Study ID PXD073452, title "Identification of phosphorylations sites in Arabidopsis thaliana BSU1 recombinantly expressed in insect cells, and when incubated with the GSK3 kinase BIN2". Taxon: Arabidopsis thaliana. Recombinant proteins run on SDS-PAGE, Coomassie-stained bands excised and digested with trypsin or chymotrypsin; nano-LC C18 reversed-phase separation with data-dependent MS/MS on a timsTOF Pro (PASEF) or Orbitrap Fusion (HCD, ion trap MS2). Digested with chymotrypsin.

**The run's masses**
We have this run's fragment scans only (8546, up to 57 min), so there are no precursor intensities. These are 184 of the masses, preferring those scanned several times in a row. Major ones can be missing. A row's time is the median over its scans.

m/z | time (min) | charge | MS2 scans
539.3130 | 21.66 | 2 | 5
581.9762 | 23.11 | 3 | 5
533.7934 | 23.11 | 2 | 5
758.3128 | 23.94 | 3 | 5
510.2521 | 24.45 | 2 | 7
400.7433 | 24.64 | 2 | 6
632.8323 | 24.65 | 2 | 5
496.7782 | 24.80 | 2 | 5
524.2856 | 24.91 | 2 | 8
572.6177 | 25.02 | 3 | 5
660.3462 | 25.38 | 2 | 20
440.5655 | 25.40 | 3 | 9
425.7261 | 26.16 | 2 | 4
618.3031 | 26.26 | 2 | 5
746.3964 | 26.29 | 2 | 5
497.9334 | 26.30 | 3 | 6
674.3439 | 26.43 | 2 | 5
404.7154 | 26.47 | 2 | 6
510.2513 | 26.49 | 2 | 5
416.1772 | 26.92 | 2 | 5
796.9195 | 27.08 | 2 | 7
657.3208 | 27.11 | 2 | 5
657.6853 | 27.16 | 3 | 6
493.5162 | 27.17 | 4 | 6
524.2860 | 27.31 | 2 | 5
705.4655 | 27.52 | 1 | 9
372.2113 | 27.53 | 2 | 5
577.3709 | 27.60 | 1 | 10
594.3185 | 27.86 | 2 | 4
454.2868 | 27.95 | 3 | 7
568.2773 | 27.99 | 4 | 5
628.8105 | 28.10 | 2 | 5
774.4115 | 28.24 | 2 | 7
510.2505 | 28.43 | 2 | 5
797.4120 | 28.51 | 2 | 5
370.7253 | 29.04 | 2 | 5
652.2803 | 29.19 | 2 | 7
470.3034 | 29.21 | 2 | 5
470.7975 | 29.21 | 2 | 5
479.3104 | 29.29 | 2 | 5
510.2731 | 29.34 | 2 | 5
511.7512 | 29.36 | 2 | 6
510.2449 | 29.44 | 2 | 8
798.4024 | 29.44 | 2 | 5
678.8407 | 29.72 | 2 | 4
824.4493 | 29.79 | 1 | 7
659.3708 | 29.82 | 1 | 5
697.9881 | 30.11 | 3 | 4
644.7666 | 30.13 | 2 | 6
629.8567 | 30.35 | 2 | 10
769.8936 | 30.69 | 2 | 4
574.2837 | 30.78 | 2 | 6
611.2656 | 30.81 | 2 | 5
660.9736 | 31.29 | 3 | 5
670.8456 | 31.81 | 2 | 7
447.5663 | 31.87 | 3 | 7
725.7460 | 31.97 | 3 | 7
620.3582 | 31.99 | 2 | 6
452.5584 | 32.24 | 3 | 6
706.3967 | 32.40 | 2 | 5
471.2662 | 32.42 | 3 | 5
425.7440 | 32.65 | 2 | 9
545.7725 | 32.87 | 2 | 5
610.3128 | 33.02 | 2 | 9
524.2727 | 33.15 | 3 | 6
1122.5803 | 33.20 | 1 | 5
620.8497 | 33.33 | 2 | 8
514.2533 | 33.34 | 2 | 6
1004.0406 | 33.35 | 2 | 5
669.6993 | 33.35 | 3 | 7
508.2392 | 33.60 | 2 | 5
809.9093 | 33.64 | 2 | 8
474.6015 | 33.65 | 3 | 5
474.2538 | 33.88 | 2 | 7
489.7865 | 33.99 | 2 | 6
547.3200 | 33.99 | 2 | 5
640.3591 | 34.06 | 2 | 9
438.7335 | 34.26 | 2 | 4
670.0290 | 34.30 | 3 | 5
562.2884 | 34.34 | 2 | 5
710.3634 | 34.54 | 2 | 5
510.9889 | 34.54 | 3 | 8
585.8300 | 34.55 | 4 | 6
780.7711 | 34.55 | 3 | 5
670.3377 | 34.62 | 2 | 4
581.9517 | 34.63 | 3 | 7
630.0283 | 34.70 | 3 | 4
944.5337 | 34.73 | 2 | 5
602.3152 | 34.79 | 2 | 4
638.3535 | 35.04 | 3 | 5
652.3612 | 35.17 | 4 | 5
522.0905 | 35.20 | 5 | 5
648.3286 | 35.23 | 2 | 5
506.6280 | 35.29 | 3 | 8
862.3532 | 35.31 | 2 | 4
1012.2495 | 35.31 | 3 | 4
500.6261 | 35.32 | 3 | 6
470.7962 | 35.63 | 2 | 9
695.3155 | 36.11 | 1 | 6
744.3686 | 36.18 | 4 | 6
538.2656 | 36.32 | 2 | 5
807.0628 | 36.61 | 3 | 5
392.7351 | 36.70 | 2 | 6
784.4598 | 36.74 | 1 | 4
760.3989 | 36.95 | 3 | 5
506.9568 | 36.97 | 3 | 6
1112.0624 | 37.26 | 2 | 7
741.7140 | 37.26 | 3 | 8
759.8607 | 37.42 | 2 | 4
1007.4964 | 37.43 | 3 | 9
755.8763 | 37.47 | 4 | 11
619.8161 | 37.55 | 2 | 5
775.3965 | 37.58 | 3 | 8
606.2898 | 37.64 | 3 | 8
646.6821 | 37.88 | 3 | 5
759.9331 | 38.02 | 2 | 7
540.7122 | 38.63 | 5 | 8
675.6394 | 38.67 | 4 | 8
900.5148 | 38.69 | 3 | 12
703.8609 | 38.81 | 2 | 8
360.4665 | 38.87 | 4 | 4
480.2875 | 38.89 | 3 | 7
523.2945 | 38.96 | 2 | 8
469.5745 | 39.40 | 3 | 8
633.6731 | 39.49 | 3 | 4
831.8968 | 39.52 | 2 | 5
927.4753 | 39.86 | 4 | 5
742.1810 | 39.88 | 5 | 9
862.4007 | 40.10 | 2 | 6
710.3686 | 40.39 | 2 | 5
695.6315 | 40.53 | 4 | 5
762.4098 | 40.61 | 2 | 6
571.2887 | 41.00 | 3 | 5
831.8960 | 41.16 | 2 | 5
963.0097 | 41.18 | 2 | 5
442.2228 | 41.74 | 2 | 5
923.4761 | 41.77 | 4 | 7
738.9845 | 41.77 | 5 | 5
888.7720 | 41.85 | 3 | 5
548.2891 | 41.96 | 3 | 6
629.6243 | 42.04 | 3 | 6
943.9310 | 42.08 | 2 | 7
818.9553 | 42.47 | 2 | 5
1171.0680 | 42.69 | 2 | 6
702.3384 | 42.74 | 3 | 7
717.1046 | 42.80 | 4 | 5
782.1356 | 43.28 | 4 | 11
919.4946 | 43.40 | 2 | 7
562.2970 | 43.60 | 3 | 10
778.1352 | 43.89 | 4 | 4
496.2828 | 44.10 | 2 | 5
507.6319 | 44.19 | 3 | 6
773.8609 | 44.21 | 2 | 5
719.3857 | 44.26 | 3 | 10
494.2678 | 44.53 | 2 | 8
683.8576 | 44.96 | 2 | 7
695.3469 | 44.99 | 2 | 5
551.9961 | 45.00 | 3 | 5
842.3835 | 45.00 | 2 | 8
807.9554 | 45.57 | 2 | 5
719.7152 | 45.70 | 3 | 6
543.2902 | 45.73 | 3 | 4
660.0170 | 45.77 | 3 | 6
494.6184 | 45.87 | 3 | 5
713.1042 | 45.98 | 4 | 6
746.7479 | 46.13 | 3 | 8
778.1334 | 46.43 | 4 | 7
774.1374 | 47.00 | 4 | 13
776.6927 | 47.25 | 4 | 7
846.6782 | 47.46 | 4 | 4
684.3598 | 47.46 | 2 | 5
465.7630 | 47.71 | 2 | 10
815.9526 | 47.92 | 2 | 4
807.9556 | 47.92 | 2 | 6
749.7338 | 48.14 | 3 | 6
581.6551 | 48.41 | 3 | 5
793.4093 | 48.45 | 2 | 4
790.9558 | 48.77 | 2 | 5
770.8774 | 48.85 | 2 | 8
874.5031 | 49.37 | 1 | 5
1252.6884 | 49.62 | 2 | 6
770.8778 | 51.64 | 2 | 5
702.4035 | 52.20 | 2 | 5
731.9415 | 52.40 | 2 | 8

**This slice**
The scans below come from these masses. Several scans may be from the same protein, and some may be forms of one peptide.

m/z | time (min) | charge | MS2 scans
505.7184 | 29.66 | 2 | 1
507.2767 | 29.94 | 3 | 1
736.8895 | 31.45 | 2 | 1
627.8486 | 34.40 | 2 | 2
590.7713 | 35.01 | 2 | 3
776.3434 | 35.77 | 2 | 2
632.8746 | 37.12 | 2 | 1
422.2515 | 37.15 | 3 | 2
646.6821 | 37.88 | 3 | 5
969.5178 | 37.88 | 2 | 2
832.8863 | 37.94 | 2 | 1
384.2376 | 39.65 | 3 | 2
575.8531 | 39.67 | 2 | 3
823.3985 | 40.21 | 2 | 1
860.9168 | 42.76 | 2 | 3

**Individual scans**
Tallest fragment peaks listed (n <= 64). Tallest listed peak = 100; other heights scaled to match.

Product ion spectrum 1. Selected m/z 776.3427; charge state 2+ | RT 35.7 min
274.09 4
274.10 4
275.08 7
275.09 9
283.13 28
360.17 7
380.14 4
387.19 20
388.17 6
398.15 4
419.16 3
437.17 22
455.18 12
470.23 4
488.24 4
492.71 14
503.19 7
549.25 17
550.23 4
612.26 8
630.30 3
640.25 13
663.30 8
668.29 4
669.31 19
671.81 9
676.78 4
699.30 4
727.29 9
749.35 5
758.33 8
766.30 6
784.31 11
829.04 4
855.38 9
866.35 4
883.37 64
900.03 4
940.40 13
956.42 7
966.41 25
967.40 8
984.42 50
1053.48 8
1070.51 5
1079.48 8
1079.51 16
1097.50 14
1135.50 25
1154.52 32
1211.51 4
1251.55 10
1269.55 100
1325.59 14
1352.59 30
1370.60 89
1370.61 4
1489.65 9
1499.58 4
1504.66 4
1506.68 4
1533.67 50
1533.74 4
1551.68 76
Best match: C[Carbamidomethyl]GGIDHSGVTLGDTY - very strong
Protein: Serine/threonine-protein phosphatase BSU1 (BSU1, Q9LR78)
Peak annotations: 283.13 -> y2, 398.15 -> y3, 455.18 -> y4, 669.31 -> y6, 275.08 -> b3, 388.17 -> b4, 503.19 -> b5, 640.25 -> b6, 727.29 -> b7, 784.31 -> b8, 883.37 -> b9, 984.42 -> b10, 492.71 -> b10^2, 1097.50 -> b11, 549.25 -> b11^2, 1154.52 -> b12, 1269.55 -> b13, 1370.60 -> b14, 380.14 -> y3-H2O, 437.17 -> y4-H2O, 630.30 -> y12-H2O^2, 766.30 -> b8-H2O, 966.41 -> b10-H2O, 1079.51 -> b11-H2O, 1251.55 -> b13-H2O, 1352.59 -> b14-H2O, 360.17 -> a4, 855.38 -> a9, 956.42 -> a10, 1551.68 -> precursor, 274.10 -> internal GDT, 387.19 -> internal TLGD

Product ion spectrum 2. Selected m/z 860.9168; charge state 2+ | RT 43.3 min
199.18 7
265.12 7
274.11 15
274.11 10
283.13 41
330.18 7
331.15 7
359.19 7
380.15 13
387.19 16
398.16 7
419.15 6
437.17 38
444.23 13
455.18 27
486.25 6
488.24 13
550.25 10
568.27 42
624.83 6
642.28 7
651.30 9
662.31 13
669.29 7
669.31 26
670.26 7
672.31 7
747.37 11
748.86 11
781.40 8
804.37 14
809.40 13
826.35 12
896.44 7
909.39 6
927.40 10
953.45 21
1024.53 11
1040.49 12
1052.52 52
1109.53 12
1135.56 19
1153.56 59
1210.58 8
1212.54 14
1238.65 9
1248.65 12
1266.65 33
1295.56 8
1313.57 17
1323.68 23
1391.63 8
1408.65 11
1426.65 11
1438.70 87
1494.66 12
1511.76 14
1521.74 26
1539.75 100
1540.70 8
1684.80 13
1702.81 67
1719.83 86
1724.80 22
Against scan 1, the neutral mass is about 169.15 Da heavier. Recurring here: that scan's y2, y3, y4 and y6. Shifted by that mass: scan 1's b3 to 444.23 (b5 here), b6 to 809.40 (b8 here), b7 to 896.44 (b9 here), b8 to 953.45 (b10 here), b9 to 1052.52 (b11 here).
Best match: LLCGGIDHSGVTLGDTY - very strong
Protein: Serine/threonine-protein phosphatase BSU1 (BSU1, Q9LR78)
Peak annotations: 283.13 -> y2, 398.16 -> y3, 455.18 -> y4, 568.27 -> y5, 669.31 -> y6, 1391.63 -> y14, 1494.66 -> y15, 804.37 -> y16^2, 330.18 -> b3, 444.23 -> b5, 809.40 -> b8, 896.44 -> b9, 953.45 -> b10, 1052.52 -> b11, 1153.56 -> b12, 1266.65 -> b13, 1323.68 -> b14, 1438.70 -> b15, 1539.75 -> b16, 265.12 -> y2-H2O, 380.15 -> y3-H2O, 437.17 -> y4-H2O, 550.25 -> y5-H2O, 651.30 -> y6-H2O, 1135.56 -> b12-H2O, 1248.65 -> b13-H2O, 624.83 -> b13-H2O^2, 1521.74 -> b16-H2O, 199.18 -> a2, 1024.53 -> a11, 1238.65 -> a13, 1511.76 -> a16, 274.11 -> internal GDT, 331.15 -> internal LCGG, 387.19 -> internal TLGD

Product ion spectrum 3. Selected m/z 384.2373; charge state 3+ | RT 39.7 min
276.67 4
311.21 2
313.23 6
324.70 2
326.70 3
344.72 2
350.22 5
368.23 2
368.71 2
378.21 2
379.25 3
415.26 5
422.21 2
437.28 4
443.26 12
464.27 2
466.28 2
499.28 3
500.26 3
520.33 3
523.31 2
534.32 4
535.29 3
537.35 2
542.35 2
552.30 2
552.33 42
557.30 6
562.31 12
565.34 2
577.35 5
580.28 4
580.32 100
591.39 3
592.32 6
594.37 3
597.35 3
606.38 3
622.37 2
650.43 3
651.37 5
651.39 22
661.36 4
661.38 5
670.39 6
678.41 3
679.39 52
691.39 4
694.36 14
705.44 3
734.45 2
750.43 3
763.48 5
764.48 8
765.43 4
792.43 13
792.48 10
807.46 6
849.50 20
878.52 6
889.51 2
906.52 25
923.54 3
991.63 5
Best match: GGSKLHVIGGIL - very strong
Protein: Serine/threonine-protein phosphatase BSU1 (BSU1, Q9LR78)
Peak annotations: 443.26 -> b5, 580.32 -> b6, 679.39 -> b7, 792.48 -> b8, 849.50 -> b9, 906.52 -> b10, 562.31 -> b6-H2O, 661.38 -> b7-H2O, 552.33 -> a6, 651.39 -> a7, 764.48 -> a8, 878.52 -> a10, 466.28 -> internal SKLH

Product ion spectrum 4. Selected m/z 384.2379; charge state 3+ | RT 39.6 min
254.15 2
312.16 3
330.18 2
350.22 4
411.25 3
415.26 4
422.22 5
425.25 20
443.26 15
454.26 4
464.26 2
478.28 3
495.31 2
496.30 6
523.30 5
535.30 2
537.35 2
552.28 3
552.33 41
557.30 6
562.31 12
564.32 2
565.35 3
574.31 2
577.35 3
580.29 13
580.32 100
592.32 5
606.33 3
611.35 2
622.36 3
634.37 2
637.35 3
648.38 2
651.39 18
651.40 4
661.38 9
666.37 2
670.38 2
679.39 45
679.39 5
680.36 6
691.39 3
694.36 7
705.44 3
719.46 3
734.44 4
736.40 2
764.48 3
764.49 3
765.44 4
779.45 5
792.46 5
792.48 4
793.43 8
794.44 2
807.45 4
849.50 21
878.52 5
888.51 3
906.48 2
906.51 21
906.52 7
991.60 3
Same precursor as scan 3 and at about the same time. Recurring here: that scan's b5, b6, b7, b8, b9 and b10.
Best match: GGSKLHVIGGIL - very strong
Protein: Serine/threonine-protein phosphatase BSU1 (BSU1, Q9LR78)
Peak annotations: 330.18 -> b4, 443.26 -> b5, 580.32 -> b6, 679.39 -> b7, 792.48 -> b8, 849.50 -> b9, 425.25 -> b9^2, 906.52 -> b10, 312.16 -> b4-H2O, 562.31 -> b6-H2O, 661.38 -> b7-H2O, 888.51 -> b10-H2O, 552.33 -> a6, 651.39 -> a7, 764.48 -> a8, 878.52 -> a10, 350.22 -> internal LHV

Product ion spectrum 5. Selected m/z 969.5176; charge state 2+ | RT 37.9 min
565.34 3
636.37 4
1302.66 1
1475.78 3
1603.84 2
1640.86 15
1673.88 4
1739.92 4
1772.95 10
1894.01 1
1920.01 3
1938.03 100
Best match: TPVPAVAPSPRYQHTAVF - strong
Protein: Serine/threonine-protein phosphatase BSU1 (BSU1, Q9LR78)
Peak annotations: 1302.66 -> y11, 1640.86 -> y15, 1739.92 -> y16, 565.34 -> b6, 636.37 -> b7, 1673.88 -> b16, 1772.95 -> b17, 1938.03 -> precursor

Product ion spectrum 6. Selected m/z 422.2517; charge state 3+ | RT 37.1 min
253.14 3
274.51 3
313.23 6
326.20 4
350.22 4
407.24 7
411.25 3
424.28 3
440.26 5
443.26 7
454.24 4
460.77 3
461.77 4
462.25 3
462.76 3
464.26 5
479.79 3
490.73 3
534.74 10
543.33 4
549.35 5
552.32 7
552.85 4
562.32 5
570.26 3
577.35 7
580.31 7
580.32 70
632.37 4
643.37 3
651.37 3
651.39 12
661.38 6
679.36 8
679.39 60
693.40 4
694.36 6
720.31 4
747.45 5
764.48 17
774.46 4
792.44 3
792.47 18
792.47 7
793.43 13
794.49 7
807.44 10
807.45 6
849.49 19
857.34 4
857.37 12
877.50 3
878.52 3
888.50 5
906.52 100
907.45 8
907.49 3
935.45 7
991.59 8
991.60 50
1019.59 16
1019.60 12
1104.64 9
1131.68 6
Against scan 4, this peptide measures about 114.04 Da heavier. Recurring here: that scan's b5, b6, b7, b8, b9 and b10.
Best match: GGSKLHVIGGILN - very strong
Protein: Serine/threonine-protein phosphatase BSU1 (BSU1, Q9LR78)
Peak annotations: 443.26 -> b5, 580.32 -> b6, 679.39 -> b7, 792.47 -> b8, 849.49 -> b9, 906.52 -> b10, 1019.60 -> b11, 562.32 -> b6-H2O, 661.38 -> b7-H2O, 774.46 -> b8-H2O, 888.50 -> b10-H2O, 552.32 -> a6, 651.39 -> a7, 764.48 -> a8, 878.52 -> a10, 991.60 -> a11, 407.24 -> internal HVIG

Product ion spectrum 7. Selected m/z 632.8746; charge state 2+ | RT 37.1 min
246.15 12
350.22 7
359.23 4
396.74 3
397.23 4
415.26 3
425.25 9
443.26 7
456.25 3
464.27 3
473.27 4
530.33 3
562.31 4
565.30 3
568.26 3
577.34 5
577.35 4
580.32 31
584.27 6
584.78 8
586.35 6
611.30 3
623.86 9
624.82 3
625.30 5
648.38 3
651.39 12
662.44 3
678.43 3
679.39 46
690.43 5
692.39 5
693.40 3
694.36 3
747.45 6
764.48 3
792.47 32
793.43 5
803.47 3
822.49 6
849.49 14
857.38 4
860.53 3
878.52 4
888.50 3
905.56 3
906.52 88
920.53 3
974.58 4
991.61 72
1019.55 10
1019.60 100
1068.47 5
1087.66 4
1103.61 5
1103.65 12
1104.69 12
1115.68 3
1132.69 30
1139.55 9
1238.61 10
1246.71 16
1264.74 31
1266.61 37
Same neutral mass as scan 6, in a different charge state and at about the same time. The peaks in common include that scan's b5, b6, b7, b8, b9, b10 and b11.
Best match: GGSKLHVIGGILN - very strong
Protein: Serine/threonine-protein phosphatase BSU1 (BSU1, Q9LR78)
Peak annotations: 246.15 -> y2, 359.23 -> y3, 473.27 -> y5, 586.35 -> y6, 822.49 -> y8, 443.26 -> b5, 580.32 -> b6, 679.39 -> b7, 792.47 -> b8, 396.74 -> b8^2, 849.49 -> b9, 425.25 -> b9^2, 906.52 -> b10, 1019.60 -> b11, 1132.69 -> b12, 456.25 -> y5-NH3, 562.31 -> b6-H2O, 888.50 -> b10-H2O, 415.26 -> a5, 651.39 -> a7, 764.48 -> a8, 991.61 -> a11, 1104.69 -> a12, 623.86 -> precursor-H2O^2, 1264.74 -> precursor

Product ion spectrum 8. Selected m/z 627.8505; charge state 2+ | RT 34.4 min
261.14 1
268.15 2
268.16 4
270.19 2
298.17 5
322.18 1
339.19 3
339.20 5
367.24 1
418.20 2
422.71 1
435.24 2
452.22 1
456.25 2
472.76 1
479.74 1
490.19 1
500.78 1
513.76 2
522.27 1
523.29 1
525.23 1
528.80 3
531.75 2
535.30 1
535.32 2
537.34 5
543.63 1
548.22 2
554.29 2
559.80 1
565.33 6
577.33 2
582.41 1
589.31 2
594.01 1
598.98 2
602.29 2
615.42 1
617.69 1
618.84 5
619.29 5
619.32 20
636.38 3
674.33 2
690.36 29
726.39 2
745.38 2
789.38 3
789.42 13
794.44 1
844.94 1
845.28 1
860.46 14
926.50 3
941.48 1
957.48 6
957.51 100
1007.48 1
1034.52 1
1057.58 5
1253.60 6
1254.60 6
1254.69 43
Relative to scan 5, this peptide measures about 683.33 Da lighter. Recurring here: scan 5's b6 and b7. Moved by the same mass: scan 5's y11 to 619.32 (y5 here), y15 to 957.51 (y9 here).
Best match: TPVPAVAPSPRY - very strong
Protein: Serine/threonine-protein phosphatase BSU1 (BSU1, Q9LR78)
Peak annotations: 435.24 -> y3, 522.27 -> y4, 619.32 -> y5, 690.36 -> y6, 789.42 -> y7, 860.46 -> y8, 957.51 -> y9, 528.80 -> y10^2, 577.33 -> y11^2, 298.17 -> b3, 565.33 -> b6, 636.38 -> b7, 418.20 -> y3-NH3, 602.29 -> y5-NH3, 270.19 -> a3, 537.34 -> a6, 618.84 -> precursor-H2O^2, 1254.69 -> precursor, 268.16 -> internal VPA, 339.20 -> internal PAVA, 523.29 -> internal PAVAPS, 535.32 -> internal PVPAVA

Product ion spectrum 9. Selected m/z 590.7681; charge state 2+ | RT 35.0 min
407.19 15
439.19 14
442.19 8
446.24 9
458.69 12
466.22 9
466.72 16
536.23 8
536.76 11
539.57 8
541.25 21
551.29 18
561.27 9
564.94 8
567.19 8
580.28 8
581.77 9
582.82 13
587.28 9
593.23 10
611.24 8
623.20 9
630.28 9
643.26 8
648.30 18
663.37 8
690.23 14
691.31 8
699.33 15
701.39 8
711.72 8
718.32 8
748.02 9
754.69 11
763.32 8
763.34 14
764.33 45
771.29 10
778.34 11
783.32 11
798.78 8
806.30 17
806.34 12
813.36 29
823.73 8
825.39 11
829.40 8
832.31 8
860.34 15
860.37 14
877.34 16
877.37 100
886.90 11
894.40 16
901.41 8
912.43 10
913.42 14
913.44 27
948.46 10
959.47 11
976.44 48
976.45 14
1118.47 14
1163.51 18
Best match: GLKM[Oxidation]DSDNVW - very strong
Protein: Serine/threonine-protein phosphatase BSU1 (BSU1, Q9LR78)
Peak annotations: 446.24 -> b4, 561.27 -> b5, 648.30 -> b6, 763.32 -> b7, 877.37 -> b8, 439.19 -> b8^2, 976.44 -> b9, 630.28 -> b6-H2O, 699.33 -> b7-CH4SO, 860.34 -> b8-NH3, 581.77 -> precursor-H2O^2

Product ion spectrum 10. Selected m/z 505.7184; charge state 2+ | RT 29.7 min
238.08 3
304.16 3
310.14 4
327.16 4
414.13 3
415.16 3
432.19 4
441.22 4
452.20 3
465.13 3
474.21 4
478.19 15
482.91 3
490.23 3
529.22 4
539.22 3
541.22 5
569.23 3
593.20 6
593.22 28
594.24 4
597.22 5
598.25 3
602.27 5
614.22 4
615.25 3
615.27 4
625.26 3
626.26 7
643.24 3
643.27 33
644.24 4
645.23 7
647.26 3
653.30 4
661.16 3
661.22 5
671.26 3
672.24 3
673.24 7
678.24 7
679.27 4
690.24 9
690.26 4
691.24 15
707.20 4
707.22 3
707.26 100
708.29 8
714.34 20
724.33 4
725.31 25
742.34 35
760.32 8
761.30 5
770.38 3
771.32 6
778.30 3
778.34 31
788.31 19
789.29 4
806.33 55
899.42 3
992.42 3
Compared with scan 9, the neutral mass is about 170.10 Da lighter. Moved by the same mass: scan 9's b6 to 478.19 (b4 here), b7 to 593.22 (b5 here), b8 to 707.26 (b6 here), b9 to 806.33 (b7 here).
Best match: KM[Oxidation]DSDNVW - strong
Protein: Serine/threonine-protein phosphatase BSU1 (BSU1, Q9LR78)
Peak annotations: 304.16 -> y2, 478.19 -> b4, 593.22 -> b5, 707.26 -> b6, 806.33 -> b7, 327.16 -> b3-CH4SO, 529.22 -> b5-CH4SO, 690.24 -> b6-NH3, 742.34 -> b7-CH4SO, 788.31 -> b7-H2O, 679.27 -> a6, 465.13 -> internal M[Oxidation]DSD

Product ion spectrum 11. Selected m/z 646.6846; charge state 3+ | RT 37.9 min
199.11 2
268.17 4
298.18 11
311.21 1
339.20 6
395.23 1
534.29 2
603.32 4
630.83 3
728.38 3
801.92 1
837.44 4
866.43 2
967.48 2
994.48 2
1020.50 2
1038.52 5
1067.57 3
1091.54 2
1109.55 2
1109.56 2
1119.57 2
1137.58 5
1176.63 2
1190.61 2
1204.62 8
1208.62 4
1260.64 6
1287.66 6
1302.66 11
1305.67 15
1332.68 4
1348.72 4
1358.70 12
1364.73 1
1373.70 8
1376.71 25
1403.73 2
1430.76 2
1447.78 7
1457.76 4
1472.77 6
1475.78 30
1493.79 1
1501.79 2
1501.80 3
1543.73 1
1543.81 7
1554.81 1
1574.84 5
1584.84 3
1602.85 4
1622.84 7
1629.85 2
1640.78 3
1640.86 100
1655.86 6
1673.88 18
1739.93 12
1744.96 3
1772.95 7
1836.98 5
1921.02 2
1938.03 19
Same neutral mass as scan 5, in a different charge state and at about the same time. Shared peaks include that scan's b16, b17, y11, y15 and y16.
Best match: TPVPAVAPSPRYQHTAVF - very strong
Protein: Serine/threonine-protein phosphatase BSU1 (BSU1, Q9LR78)
Peak annotations: 1302.66 -> y11, 1373.70 -> y12, 1472.77 -> y13, 1543.81 -> y14, 1640.86 -> y15, 1739.93 -> y16, 1836.98 -> y17, 199.11 -> b2, 298.18 -> b3, 395.23 -> b4, 1364.73 -> b13, 1501.80 -> b14, 1602.85 -> b15, 801.92 -> b15^2, 1673.88 -> b16, 837.44 -> b16^2, 1772.95 -> b17, 728.38 -> y13-NH3^2, 1622.84 -> y15-H2O, 1584.84 -> b15-H2O, 1655.86 -> b16-H2O, 1574.84 -> a15, 1744.96 -> a17, 1938.03 -> precursor, 268.17 -> internal VPA, 339.20 -> internal PAVA

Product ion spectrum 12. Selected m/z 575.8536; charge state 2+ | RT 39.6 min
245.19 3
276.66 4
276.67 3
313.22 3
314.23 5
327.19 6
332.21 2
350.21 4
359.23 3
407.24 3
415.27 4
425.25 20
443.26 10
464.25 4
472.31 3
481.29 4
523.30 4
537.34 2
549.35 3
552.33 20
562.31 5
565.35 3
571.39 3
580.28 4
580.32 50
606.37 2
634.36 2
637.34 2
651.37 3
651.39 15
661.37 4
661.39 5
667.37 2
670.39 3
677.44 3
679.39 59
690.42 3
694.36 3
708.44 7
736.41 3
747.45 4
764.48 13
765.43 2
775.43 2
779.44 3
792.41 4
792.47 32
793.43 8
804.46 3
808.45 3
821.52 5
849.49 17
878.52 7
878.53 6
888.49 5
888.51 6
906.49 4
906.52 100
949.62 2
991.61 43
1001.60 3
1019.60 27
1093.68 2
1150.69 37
Same neutral mass as scan 4, at another charge and at about the same time. The peaks in common include that scan's b5, b6, b7, b8, b9, b9^2 and b10.
Best match: GGSKLHVIGGIL - very strong
Protein: Serine/threonine-protein phosphatase BSU1 (BSU1, Q9LR78)
Peak annotations: 245.19 -> y2, 359.23 -> y4, 472.31 -> y5, 571.39 -> y6, 708.44 -> y7, 821.52 -> y8, 949.62 -> y9, 1093.68 -> y11, 443.26 -> b5, 580.32 -> b6, 679.39 -> b7, 792.47 -> b8, 849.49 -> b9, 425.25 -> b9^2, 906.52 -> b10, 1019.60 -> b11, 562.31 -> b6-H2O, 661.39 -> b7-H2O, 888.51 -> b10-H2O, 1001.60 -> b11-H2O, 415.27 -> a5, 552.33 -> a6, 651.39 -> a7, 764.48 -> a8, 878.52 -> a10, 991.61 -> a11, 1150.69 -> precursor, 407.24 -> internal HVIG

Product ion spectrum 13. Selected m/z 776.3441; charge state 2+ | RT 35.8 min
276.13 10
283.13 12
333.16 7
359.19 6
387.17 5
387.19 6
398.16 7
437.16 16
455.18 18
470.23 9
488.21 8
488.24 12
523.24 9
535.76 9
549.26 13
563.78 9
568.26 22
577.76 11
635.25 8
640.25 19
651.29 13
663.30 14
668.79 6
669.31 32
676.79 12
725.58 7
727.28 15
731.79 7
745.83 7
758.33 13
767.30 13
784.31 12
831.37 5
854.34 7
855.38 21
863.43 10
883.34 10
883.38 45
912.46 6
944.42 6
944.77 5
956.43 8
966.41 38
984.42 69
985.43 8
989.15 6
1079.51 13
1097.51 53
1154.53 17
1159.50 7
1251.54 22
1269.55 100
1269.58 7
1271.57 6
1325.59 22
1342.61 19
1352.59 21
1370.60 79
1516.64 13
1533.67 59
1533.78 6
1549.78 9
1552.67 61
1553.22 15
Same precursor as scan 1 and at about the same time. The peaks in common include that scan's b11^2, b12, b13, b14, y2, y3, y4 and y6.
Best match: C[Carbamidomethyl]GGIDHSGVTLGDTY - very strong
Protein: Serine/threonine-protein phosphatase BSU1 (BSU1, Q9LR78)
Peak annotations: 283.13 -> y2, 398.16 -> y3, 455.18 -> y4, 568.26 -> y5, 669.31 -> y6, 640.25 -> b6, 727.28 -> b7, 784.31 -> b8, 883.38 -> b9, 984.42 -> b10, 1097.51 -> b11, 549.26 -> b11^2, 1154.53 -> b12, 577.76 -> b12^2, 1269.55 -> b13, 1370.60 -> b14, 437.16 -> y4-H2O, 651.29 -> y6-H2O, 966.41 -> b10-H2O, 1079.51 -> b11-H2O, 1251.54 -> b13-H2O, 1352.59 -> b14-H2O, 676.79 -> b14-H2O^2, 855.38 -> a9, 956.43 -> a10, 1342.61 -> a14, 387.19 -> internal TLGD

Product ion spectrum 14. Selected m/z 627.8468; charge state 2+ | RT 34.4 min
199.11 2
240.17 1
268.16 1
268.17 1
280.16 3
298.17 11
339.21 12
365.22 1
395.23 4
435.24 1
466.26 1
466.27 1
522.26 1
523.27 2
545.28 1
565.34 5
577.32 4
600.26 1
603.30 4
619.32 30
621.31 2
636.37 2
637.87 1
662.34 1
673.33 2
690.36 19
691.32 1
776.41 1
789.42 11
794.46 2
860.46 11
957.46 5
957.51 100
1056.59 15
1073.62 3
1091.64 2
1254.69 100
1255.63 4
Same precursor as scan 8 and at about the same time. The peaks in common include that scan's y3, y4, y5, y6, y7, y8, y9 and y11^2.
Best match: TPVPAVAPSPRY - very strong
Protein: Serine/threonine-protein phosphatase BSU1 (BSU1, Q9LR78)
Peak annotations: 435.24 -> y3, 522.26 -> y4, 619.32 -> y5, 690.36 -> y6, 789.42 -> y7, 860.46 -> y8, 957.51 -> y9, 1056.59 -> y10, 577.32 -> y11^2, 199.11 -> b2, 298.17 -> b3, 395.23 -> b4, 466.27 -> b5, 565.34 -> b6, 636.37 -> b7, 1073.62 -> b11, 673.33 -> y6-NH3, 280.16 -> b3-H2O, 1254.69 -> precursor

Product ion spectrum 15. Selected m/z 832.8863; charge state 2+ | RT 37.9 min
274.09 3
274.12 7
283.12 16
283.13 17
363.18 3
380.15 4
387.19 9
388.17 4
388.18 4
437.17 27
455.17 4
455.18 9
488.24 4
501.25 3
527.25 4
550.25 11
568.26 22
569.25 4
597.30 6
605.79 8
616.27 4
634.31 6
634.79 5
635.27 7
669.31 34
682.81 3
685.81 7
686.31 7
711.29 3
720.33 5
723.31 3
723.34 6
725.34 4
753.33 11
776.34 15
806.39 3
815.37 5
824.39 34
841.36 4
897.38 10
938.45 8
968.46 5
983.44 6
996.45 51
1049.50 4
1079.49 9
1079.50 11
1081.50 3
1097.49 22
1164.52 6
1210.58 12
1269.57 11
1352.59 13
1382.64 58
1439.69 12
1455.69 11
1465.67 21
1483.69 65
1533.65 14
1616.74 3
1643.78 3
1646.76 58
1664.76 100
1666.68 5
Compared with scan 2, the neutral mass is about 56.06 Da lighter. Recurring here: that scan's y2, y4, y5 and y6. Shifted by that mass: that scan's b3 to 274.12 (b2 here), b5 to 388.17 (b4 here), b8 to 753.33 (b7 here), b10 to 897.38 (b9 here), b11 to 996.45 (b10 here).
Best match: LC[Carbamidomethyl]GGIDHSGVTLGDTY - very strong
Protein: Serine/threonine-protein phosphatase BSU1 (BSU1, Q9LR78)
Peak annotations: 283.13 -> y2, 455.18 -> y4, 568.26 -> y5, 669.31 -> y6, 1049.50 -> y10, 1164.52 -> y11, 776.34 -> y15^2, 274.12 -> b2, 388.17 -> b4, 501.25 -> b5, 616.27 -> b6, 753.33 -> b7, 897.38 -> b9, 996.45 -> b10, 1097.49 -> b11, 1210.58 -> b12, 605.79 -> b12^2, 634.31 -> b13^2, 1382.64 -> b14, 1483.69 -> b15, 380.15 -> y3-H2O, 437.17 -> y4-H2O, 550.25 -> y5-H2O, 1533.65 -> y15-H2O, 1079.50 -> b11-H2O, 682.81 -> b14-H2O^2, 1465.67 -> b15-H2O, 725.34 -> a7, 968.46 -> a10, 1455.69 -> a15, 1664.76 -> precursor, 387.19 -> internal TLGD

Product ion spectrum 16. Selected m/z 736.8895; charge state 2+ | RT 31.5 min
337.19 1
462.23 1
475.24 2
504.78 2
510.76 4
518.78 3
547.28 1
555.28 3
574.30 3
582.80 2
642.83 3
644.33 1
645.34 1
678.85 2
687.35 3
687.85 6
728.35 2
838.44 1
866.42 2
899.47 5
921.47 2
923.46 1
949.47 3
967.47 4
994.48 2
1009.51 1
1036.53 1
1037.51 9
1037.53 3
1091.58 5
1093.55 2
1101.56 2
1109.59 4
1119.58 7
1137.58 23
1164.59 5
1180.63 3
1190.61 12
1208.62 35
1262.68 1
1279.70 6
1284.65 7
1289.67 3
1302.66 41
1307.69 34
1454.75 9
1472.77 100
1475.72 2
Compared with scan 5, the neutral mass is about 465.26 Da lighter. Recurring here: scan 5's y11. Moved by the same mass: scan 5's b16 to 1208.62 (b11 here), b17 to 1307.69 (b12 here).
Best match: VAPSPRYQHTAVF - very strong
Protein: Serine/threonine-protein phosphatase BSU1 (BSU1, Q9LR78)
Peak annotations: 574.30 -> y5, 1302.66 -> y11, 687.35 -> y12^2, 899.47 -> b8, 1036.53 -> b9, 518.78 -> b9^2, 1137.58 -> b10, 1208.62 -> b11, 1307.69 -> b12, 1101.56 -> y9-NH3, 1284.65 -> y11-H2O, 642.83 -> y11-H2O^2, 678.85 -> y12-NH3^2, 337.19 -> b4-H2O, 1119.58 -> b10-H2O, 1190.61 -> b11-H2O, 1289.67 -> b12-H2O, 645.34 -> b12-H2O^2, 1109.59 -> a10, 1180.63 -> a11, 1279.70 -> a12, 1472.77 -> precursor

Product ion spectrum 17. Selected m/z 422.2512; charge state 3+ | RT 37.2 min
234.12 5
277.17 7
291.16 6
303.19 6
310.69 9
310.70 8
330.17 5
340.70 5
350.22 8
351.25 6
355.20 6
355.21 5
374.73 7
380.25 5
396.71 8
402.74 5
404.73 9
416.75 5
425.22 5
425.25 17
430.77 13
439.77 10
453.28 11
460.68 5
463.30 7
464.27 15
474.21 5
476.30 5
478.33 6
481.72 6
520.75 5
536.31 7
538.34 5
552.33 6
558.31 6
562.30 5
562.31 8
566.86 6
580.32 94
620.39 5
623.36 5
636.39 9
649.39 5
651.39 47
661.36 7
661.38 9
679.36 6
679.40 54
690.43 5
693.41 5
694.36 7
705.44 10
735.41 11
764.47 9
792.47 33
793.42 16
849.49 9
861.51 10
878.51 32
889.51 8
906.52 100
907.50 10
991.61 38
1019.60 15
The same precursor as scan 6 and at about the same time. Shared peaks include that scan's b6, b7, b8, b9, b10 and b11.
Best match: GGSKLHVIGGILN - very strong
Protein: Serine/threonine-protein phosphatase BSU1 (BSU1, Q9LR78)
Peak annotations: 580.32 -> b6, 679.40 -> b7, 792.47 -> b8, 849.49 -> b9, 425.25 -> b9^2, 906.52 -> b10, 1019.60 -> b11, 562.31 -> b6-H2O, 661.38 -> b7-H2O, 552.33 -> a6, 764.47 -> a8, 991.61 -> a11, 350.22 -> internal LHV, 463.30 -> internal LHVI

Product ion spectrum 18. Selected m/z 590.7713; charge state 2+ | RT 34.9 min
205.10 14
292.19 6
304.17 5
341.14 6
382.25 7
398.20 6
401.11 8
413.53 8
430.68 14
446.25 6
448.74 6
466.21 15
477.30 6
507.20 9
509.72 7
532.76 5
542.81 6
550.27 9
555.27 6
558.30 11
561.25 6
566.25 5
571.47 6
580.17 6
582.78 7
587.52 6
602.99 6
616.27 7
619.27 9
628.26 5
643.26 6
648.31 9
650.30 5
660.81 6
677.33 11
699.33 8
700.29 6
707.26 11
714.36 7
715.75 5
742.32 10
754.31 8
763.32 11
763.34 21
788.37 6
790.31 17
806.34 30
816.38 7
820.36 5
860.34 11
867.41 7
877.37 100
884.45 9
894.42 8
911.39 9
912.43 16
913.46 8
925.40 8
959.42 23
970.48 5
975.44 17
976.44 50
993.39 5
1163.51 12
The same precursor as scan 9 and at about the same time. Recurring here: that scan's b4, b6, b7, b8 and b9.
Best match: GLKM[Oxidation]DSDNVW - very strong
Protein: Serine/threonine-protein phosphatase BSU1 (BSU1, Q9LR78)
Peak annotations: 205.10 -> y1, 304.17 -> y2, 446.25 -> b4, 648.31 -> b6, 763.34 -> b7, 877.37 -> b8, 976.44 -> b9, 993.39 -> y8-NH3, 382.25 -> b4-CH4SO, 699.33 -> b7-CH4SO, 860.34 -> b8-NH3, 430.68 -> b8-NH3^2, 959.42 -> b9-NH3

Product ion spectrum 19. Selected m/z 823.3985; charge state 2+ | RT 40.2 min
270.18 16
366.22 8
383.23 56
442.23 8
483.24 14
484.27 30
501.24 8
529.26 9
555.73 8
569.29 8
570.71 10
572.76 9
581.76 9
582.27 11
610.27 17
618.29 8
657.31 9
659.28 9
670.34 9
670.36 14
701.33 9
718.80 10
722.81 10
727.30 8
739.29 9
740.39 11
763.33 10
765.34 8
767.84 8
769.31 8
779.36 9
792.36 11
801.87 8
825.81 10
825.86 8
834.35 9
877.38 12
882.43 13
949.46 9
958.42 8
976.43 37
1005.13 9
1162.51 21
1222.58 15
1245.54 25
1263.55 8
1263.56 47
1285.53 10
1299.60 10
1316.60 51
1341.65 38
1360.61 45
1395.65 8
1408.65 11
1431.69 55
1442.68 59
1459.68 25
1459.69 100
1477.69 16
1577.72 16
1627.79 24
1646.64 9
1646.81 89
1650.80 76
Compared with scan 18, the neutral mass is about 465.25 Da heavier. Shared peaks include that scan's b7, b8 and b9. Moved by the same mass: that scan's y1 to 670.36 (y6 here).
Best match: GLKM[Oxidation]DSDNVWTPVPA - very strong
Protein: Serine/threonine-protein phosphatase BSU1 (BSU1, Q9LR78)
Peak annotations: 383.23 -> y4, 484.27 -> y5, 670.36 -> y6, 763.33 -> b7, 877.38 -> b8, 976.43 -> b9, 1162.51 -> b10, 581.76 -> b10^2, 1263.56 -> b11, 1360.61 -> b12, 1459.69 -> b13, 958.42 -> b9-H2O, 572.76 -> b10-H2O^2, 1245.54 -> b11-H2O, 1442.68 -> b13-NH3, 1431.69 -> a13, 582.27 -> b10^2 13C

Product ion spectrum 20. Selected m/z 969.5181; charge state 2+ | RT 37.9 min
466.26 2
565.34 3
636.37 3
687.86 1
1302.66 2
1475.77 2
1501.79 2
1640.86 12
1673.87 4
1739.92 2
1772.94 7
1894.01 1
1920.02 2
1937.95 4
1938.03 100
Same precursor as scan 5 and at about the same time. Shared peaks include scan 5's b6, b7, b16, b17, y11, y15 and y16.
Best match: TPVPAVAPSPRYQHTAVF - strong
Protein: Serine/threonine-protein phosphatase BSU1 (BSU1, Q9LR78)
Peak annotations: 1302.66 -> y11, 1640.86 -> y15, 1739.92 -> y16, 466.26 -> b5, 565.34 -> b6, 636.37 -> b7, 1501.79 -> b14, 1673.87 -> b16, 1772.94 -> b17, 1938.03 -> precursor

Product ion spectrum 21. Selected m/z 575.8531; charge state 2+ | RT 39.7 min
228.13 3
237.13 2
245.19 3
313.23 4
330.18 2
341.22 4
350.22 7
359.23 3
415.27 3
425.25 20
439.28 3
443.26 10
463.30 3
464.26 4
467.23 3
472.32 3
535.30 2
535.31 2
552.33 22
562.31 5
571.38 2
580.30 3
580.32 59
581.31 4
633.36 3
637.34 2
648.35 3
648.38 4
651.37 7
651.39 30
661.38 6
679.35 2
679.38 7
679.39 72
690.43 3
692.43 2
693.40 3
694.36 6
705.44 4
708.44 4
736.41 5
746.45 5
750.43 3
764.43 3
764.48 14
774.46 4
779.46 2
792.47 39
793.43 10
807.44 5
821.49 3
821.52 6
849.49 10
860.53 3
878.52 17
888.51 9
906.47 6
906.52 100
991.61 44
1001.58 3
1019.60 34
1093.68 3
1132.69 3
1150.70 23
The same neutral mass as scan 4, at another charge and at about the same time. The peaks in common include that scan's b4, b5, b6, b7, b8, b9, b9^2 and b10.
Best match: GGSKLHVIGGIL - very strong
Protein: Serine/threonine-protein phosphatase BSU1 (BSU1, Q9LR78)
Peak annotations: 245.19 -> y2, 359.23 -> y4, 472.32 -> y5, 571.38 -> y6, 708.44 -> y7, 1093.68 -> y11, 330.18 -> b4, 443.26 -> b5, 580.32 -> b6, 679.39 -> b7, 792.47 -> b8, 849.49 -> b9, 425.25 -> b9^2, 906.52 -> b10, 1019.60 -> b11, 341.22 -> y4-H2O, 562.31 -> b6-H2O, 661.38 -> b7-H2O, 774.46 -> b8-H2O, 888.51 -> b10-H2O, 415.27 -> a5, 552.33 -> a6, 651.39 -> a7, 764.48 -> a8, 821.49 -> a9, 878.52 -> a10, 991.61 -> a11, 1150.70 -> precursor, 228.13 -> internal IGG, 237.13 -> internal HV, 350.22 -> internal LHV, 463.30 -> internal LHVI

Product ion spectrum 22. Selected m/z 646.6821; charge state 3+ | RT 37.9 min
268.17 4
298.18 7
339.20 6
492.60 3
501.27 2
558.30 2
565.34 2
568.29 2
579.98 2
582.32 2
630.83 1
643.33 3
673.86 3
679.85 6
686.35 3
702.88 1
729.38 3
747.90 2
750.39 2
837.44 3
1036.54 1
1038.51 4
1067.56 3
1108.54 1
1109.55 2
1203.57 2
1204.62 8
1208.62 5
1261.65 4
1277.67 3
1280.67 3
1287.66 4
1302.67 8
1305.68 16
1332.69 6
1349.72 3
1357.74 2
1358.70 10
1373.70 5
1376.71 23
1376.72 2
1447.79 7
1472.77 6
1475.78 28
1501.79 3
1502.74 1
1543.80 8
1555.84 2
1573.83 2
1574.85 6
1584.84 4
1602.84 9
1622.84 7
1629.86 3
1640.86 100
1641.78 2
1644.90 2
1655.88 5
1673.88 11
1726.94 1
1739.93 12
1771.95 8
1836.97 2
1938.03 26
Same neutral mass as scan 20, in a different charge state and at about the same time. The peaks in common include scan 20's b6, b14, b16, y11, y15 and y16.
Best match: TPVPAVAPSPRYQHTAVF - very strong
Protein: Serine/threonine-protein phosphatase BSU1 (BSU1, Q9LR78)
Peak annotations: 1302.67 -> y11, 1373.70 -> y12, 1472.77 -> y13, 1543.80 -> y14, 1640.86 -> y15, 1739.93 -> y16, 1836.97 -> y17, 298.18 -> b3, 565.34 -> b6, 1501.79 -> b14, 1602.84 -> b15, 1673.88 -> b16, 837.44 -> b16^2, 1622.84 -> y15-H2O, 673.86 -> b13-H2O^2, 1584.84 -> b15-H2O, 1655.88 -> b16-H2O, 1574.85 -> a15, 1938.03 -> precursor, 268.17 -> internal VPA, 339.20 -> internal PAVA

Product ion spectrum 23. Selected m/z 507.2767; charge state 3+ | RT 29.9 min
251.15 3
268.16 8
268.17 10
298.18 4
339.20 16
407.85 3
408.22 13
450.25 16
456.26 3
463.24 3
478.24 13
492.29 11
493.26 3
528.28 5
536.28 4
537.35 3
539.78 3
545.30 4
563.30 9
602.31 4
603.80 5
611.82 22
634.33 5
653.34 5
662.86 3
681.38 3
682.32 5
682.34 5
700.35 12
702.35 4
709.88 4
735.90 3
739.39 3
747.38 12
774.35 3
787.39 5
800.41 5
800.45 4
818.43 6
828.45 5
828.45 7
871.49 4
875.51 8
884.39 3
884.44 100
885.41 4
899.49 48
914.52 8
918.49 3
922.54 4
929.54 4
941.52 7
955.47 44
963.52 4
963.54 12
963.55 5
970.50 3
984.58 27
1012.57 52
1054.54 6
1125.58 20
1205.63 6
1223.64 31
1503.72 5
Against scan 8, the neutral mass is about 265.12 Da heavier. Shared peaks include scan 8's b3. Moved by the same mass: that scan's y3 to 700.35 (y5 here), y4 to 787.39 (y6 here), y5 to 884.44 (y7 here), y6 to 955.47 (y8 here), y7 to 1054.54 (y9 here).
Best match: TPVPAVAPSPRYQH - very strong
Protein: Serine/threonine-protein phosphatase BSU1 (BSU1, Q9LR78)
Peak annotations: 700.35 -> y5, 787.39 -> y6, 884.44 -> y7, 955.47 -> y8, 478.24 -> y8^2, 1054.54 -> y9, 1125.58 -> y10, 563.30 -> y10^2, 611.82 -> y11^2, 408.22 -> y11^3, 709.88 -> y13^2, 298.18 -> b3, 268.17 -> internal VPA, 339.20 -> internal PAVA

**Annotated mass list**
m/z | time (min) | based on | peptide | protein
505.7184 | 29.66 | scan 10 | KM[Oxidation]DSDNVW | BSU1
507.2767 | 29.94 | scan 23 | TPVPAVAPSPRYQH | BSU1
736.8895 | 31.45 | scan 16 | VAPSPRYQHTAVF | BSU1
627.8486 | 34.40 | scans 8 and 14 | TPVPAVAPSPRY | BSU1
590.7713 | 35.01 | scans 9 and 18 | GLKM[Oxidation]DSDNVW | BSU1
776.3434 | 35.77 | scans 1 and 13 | C[Carbamidomethyl]GGIDHSGVTLGDTY | BSU1
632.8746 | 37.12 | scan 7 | GGSKLHVIGGILN | BSU1
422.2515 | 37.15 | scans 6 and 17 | GGSKLHVIGGILN | BSU1
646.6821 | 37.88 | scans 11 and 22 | TPVPAVAPSPRYQHTAVF | BSU1
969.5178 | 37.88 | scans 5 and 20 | TPVPAVAPSPRYQHTAVF | BSU1
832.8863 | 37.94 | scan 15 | LC[Carbamidomethyl]GGIDHSGVTLGDTY | BSU1
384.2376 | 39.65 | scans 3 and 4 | GGSKLHVIGGIL | BSU1
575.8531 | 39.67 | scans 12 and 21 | GGSKLHVIGGIL | BSU1
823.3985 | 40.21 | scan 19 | GLKM[Oxidation]DSDNVWTPVPA | BSU1
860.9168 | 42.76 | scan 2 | LLCGGIDHSGVTLGDTY | BSU1

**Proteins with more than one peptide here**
- Scans 1, 2, 3, 4, 5, 6, 7, 8, 9, 10, 11, 12, 13, 14, 15, 16, 17, 18, 19, 20, 21, 22 and 23: 12 peptides of Serine/threonine-protein phosphatase BSU1 (BSU1, Q9LR78). These scans cover residues 216-273 of its 793 residues.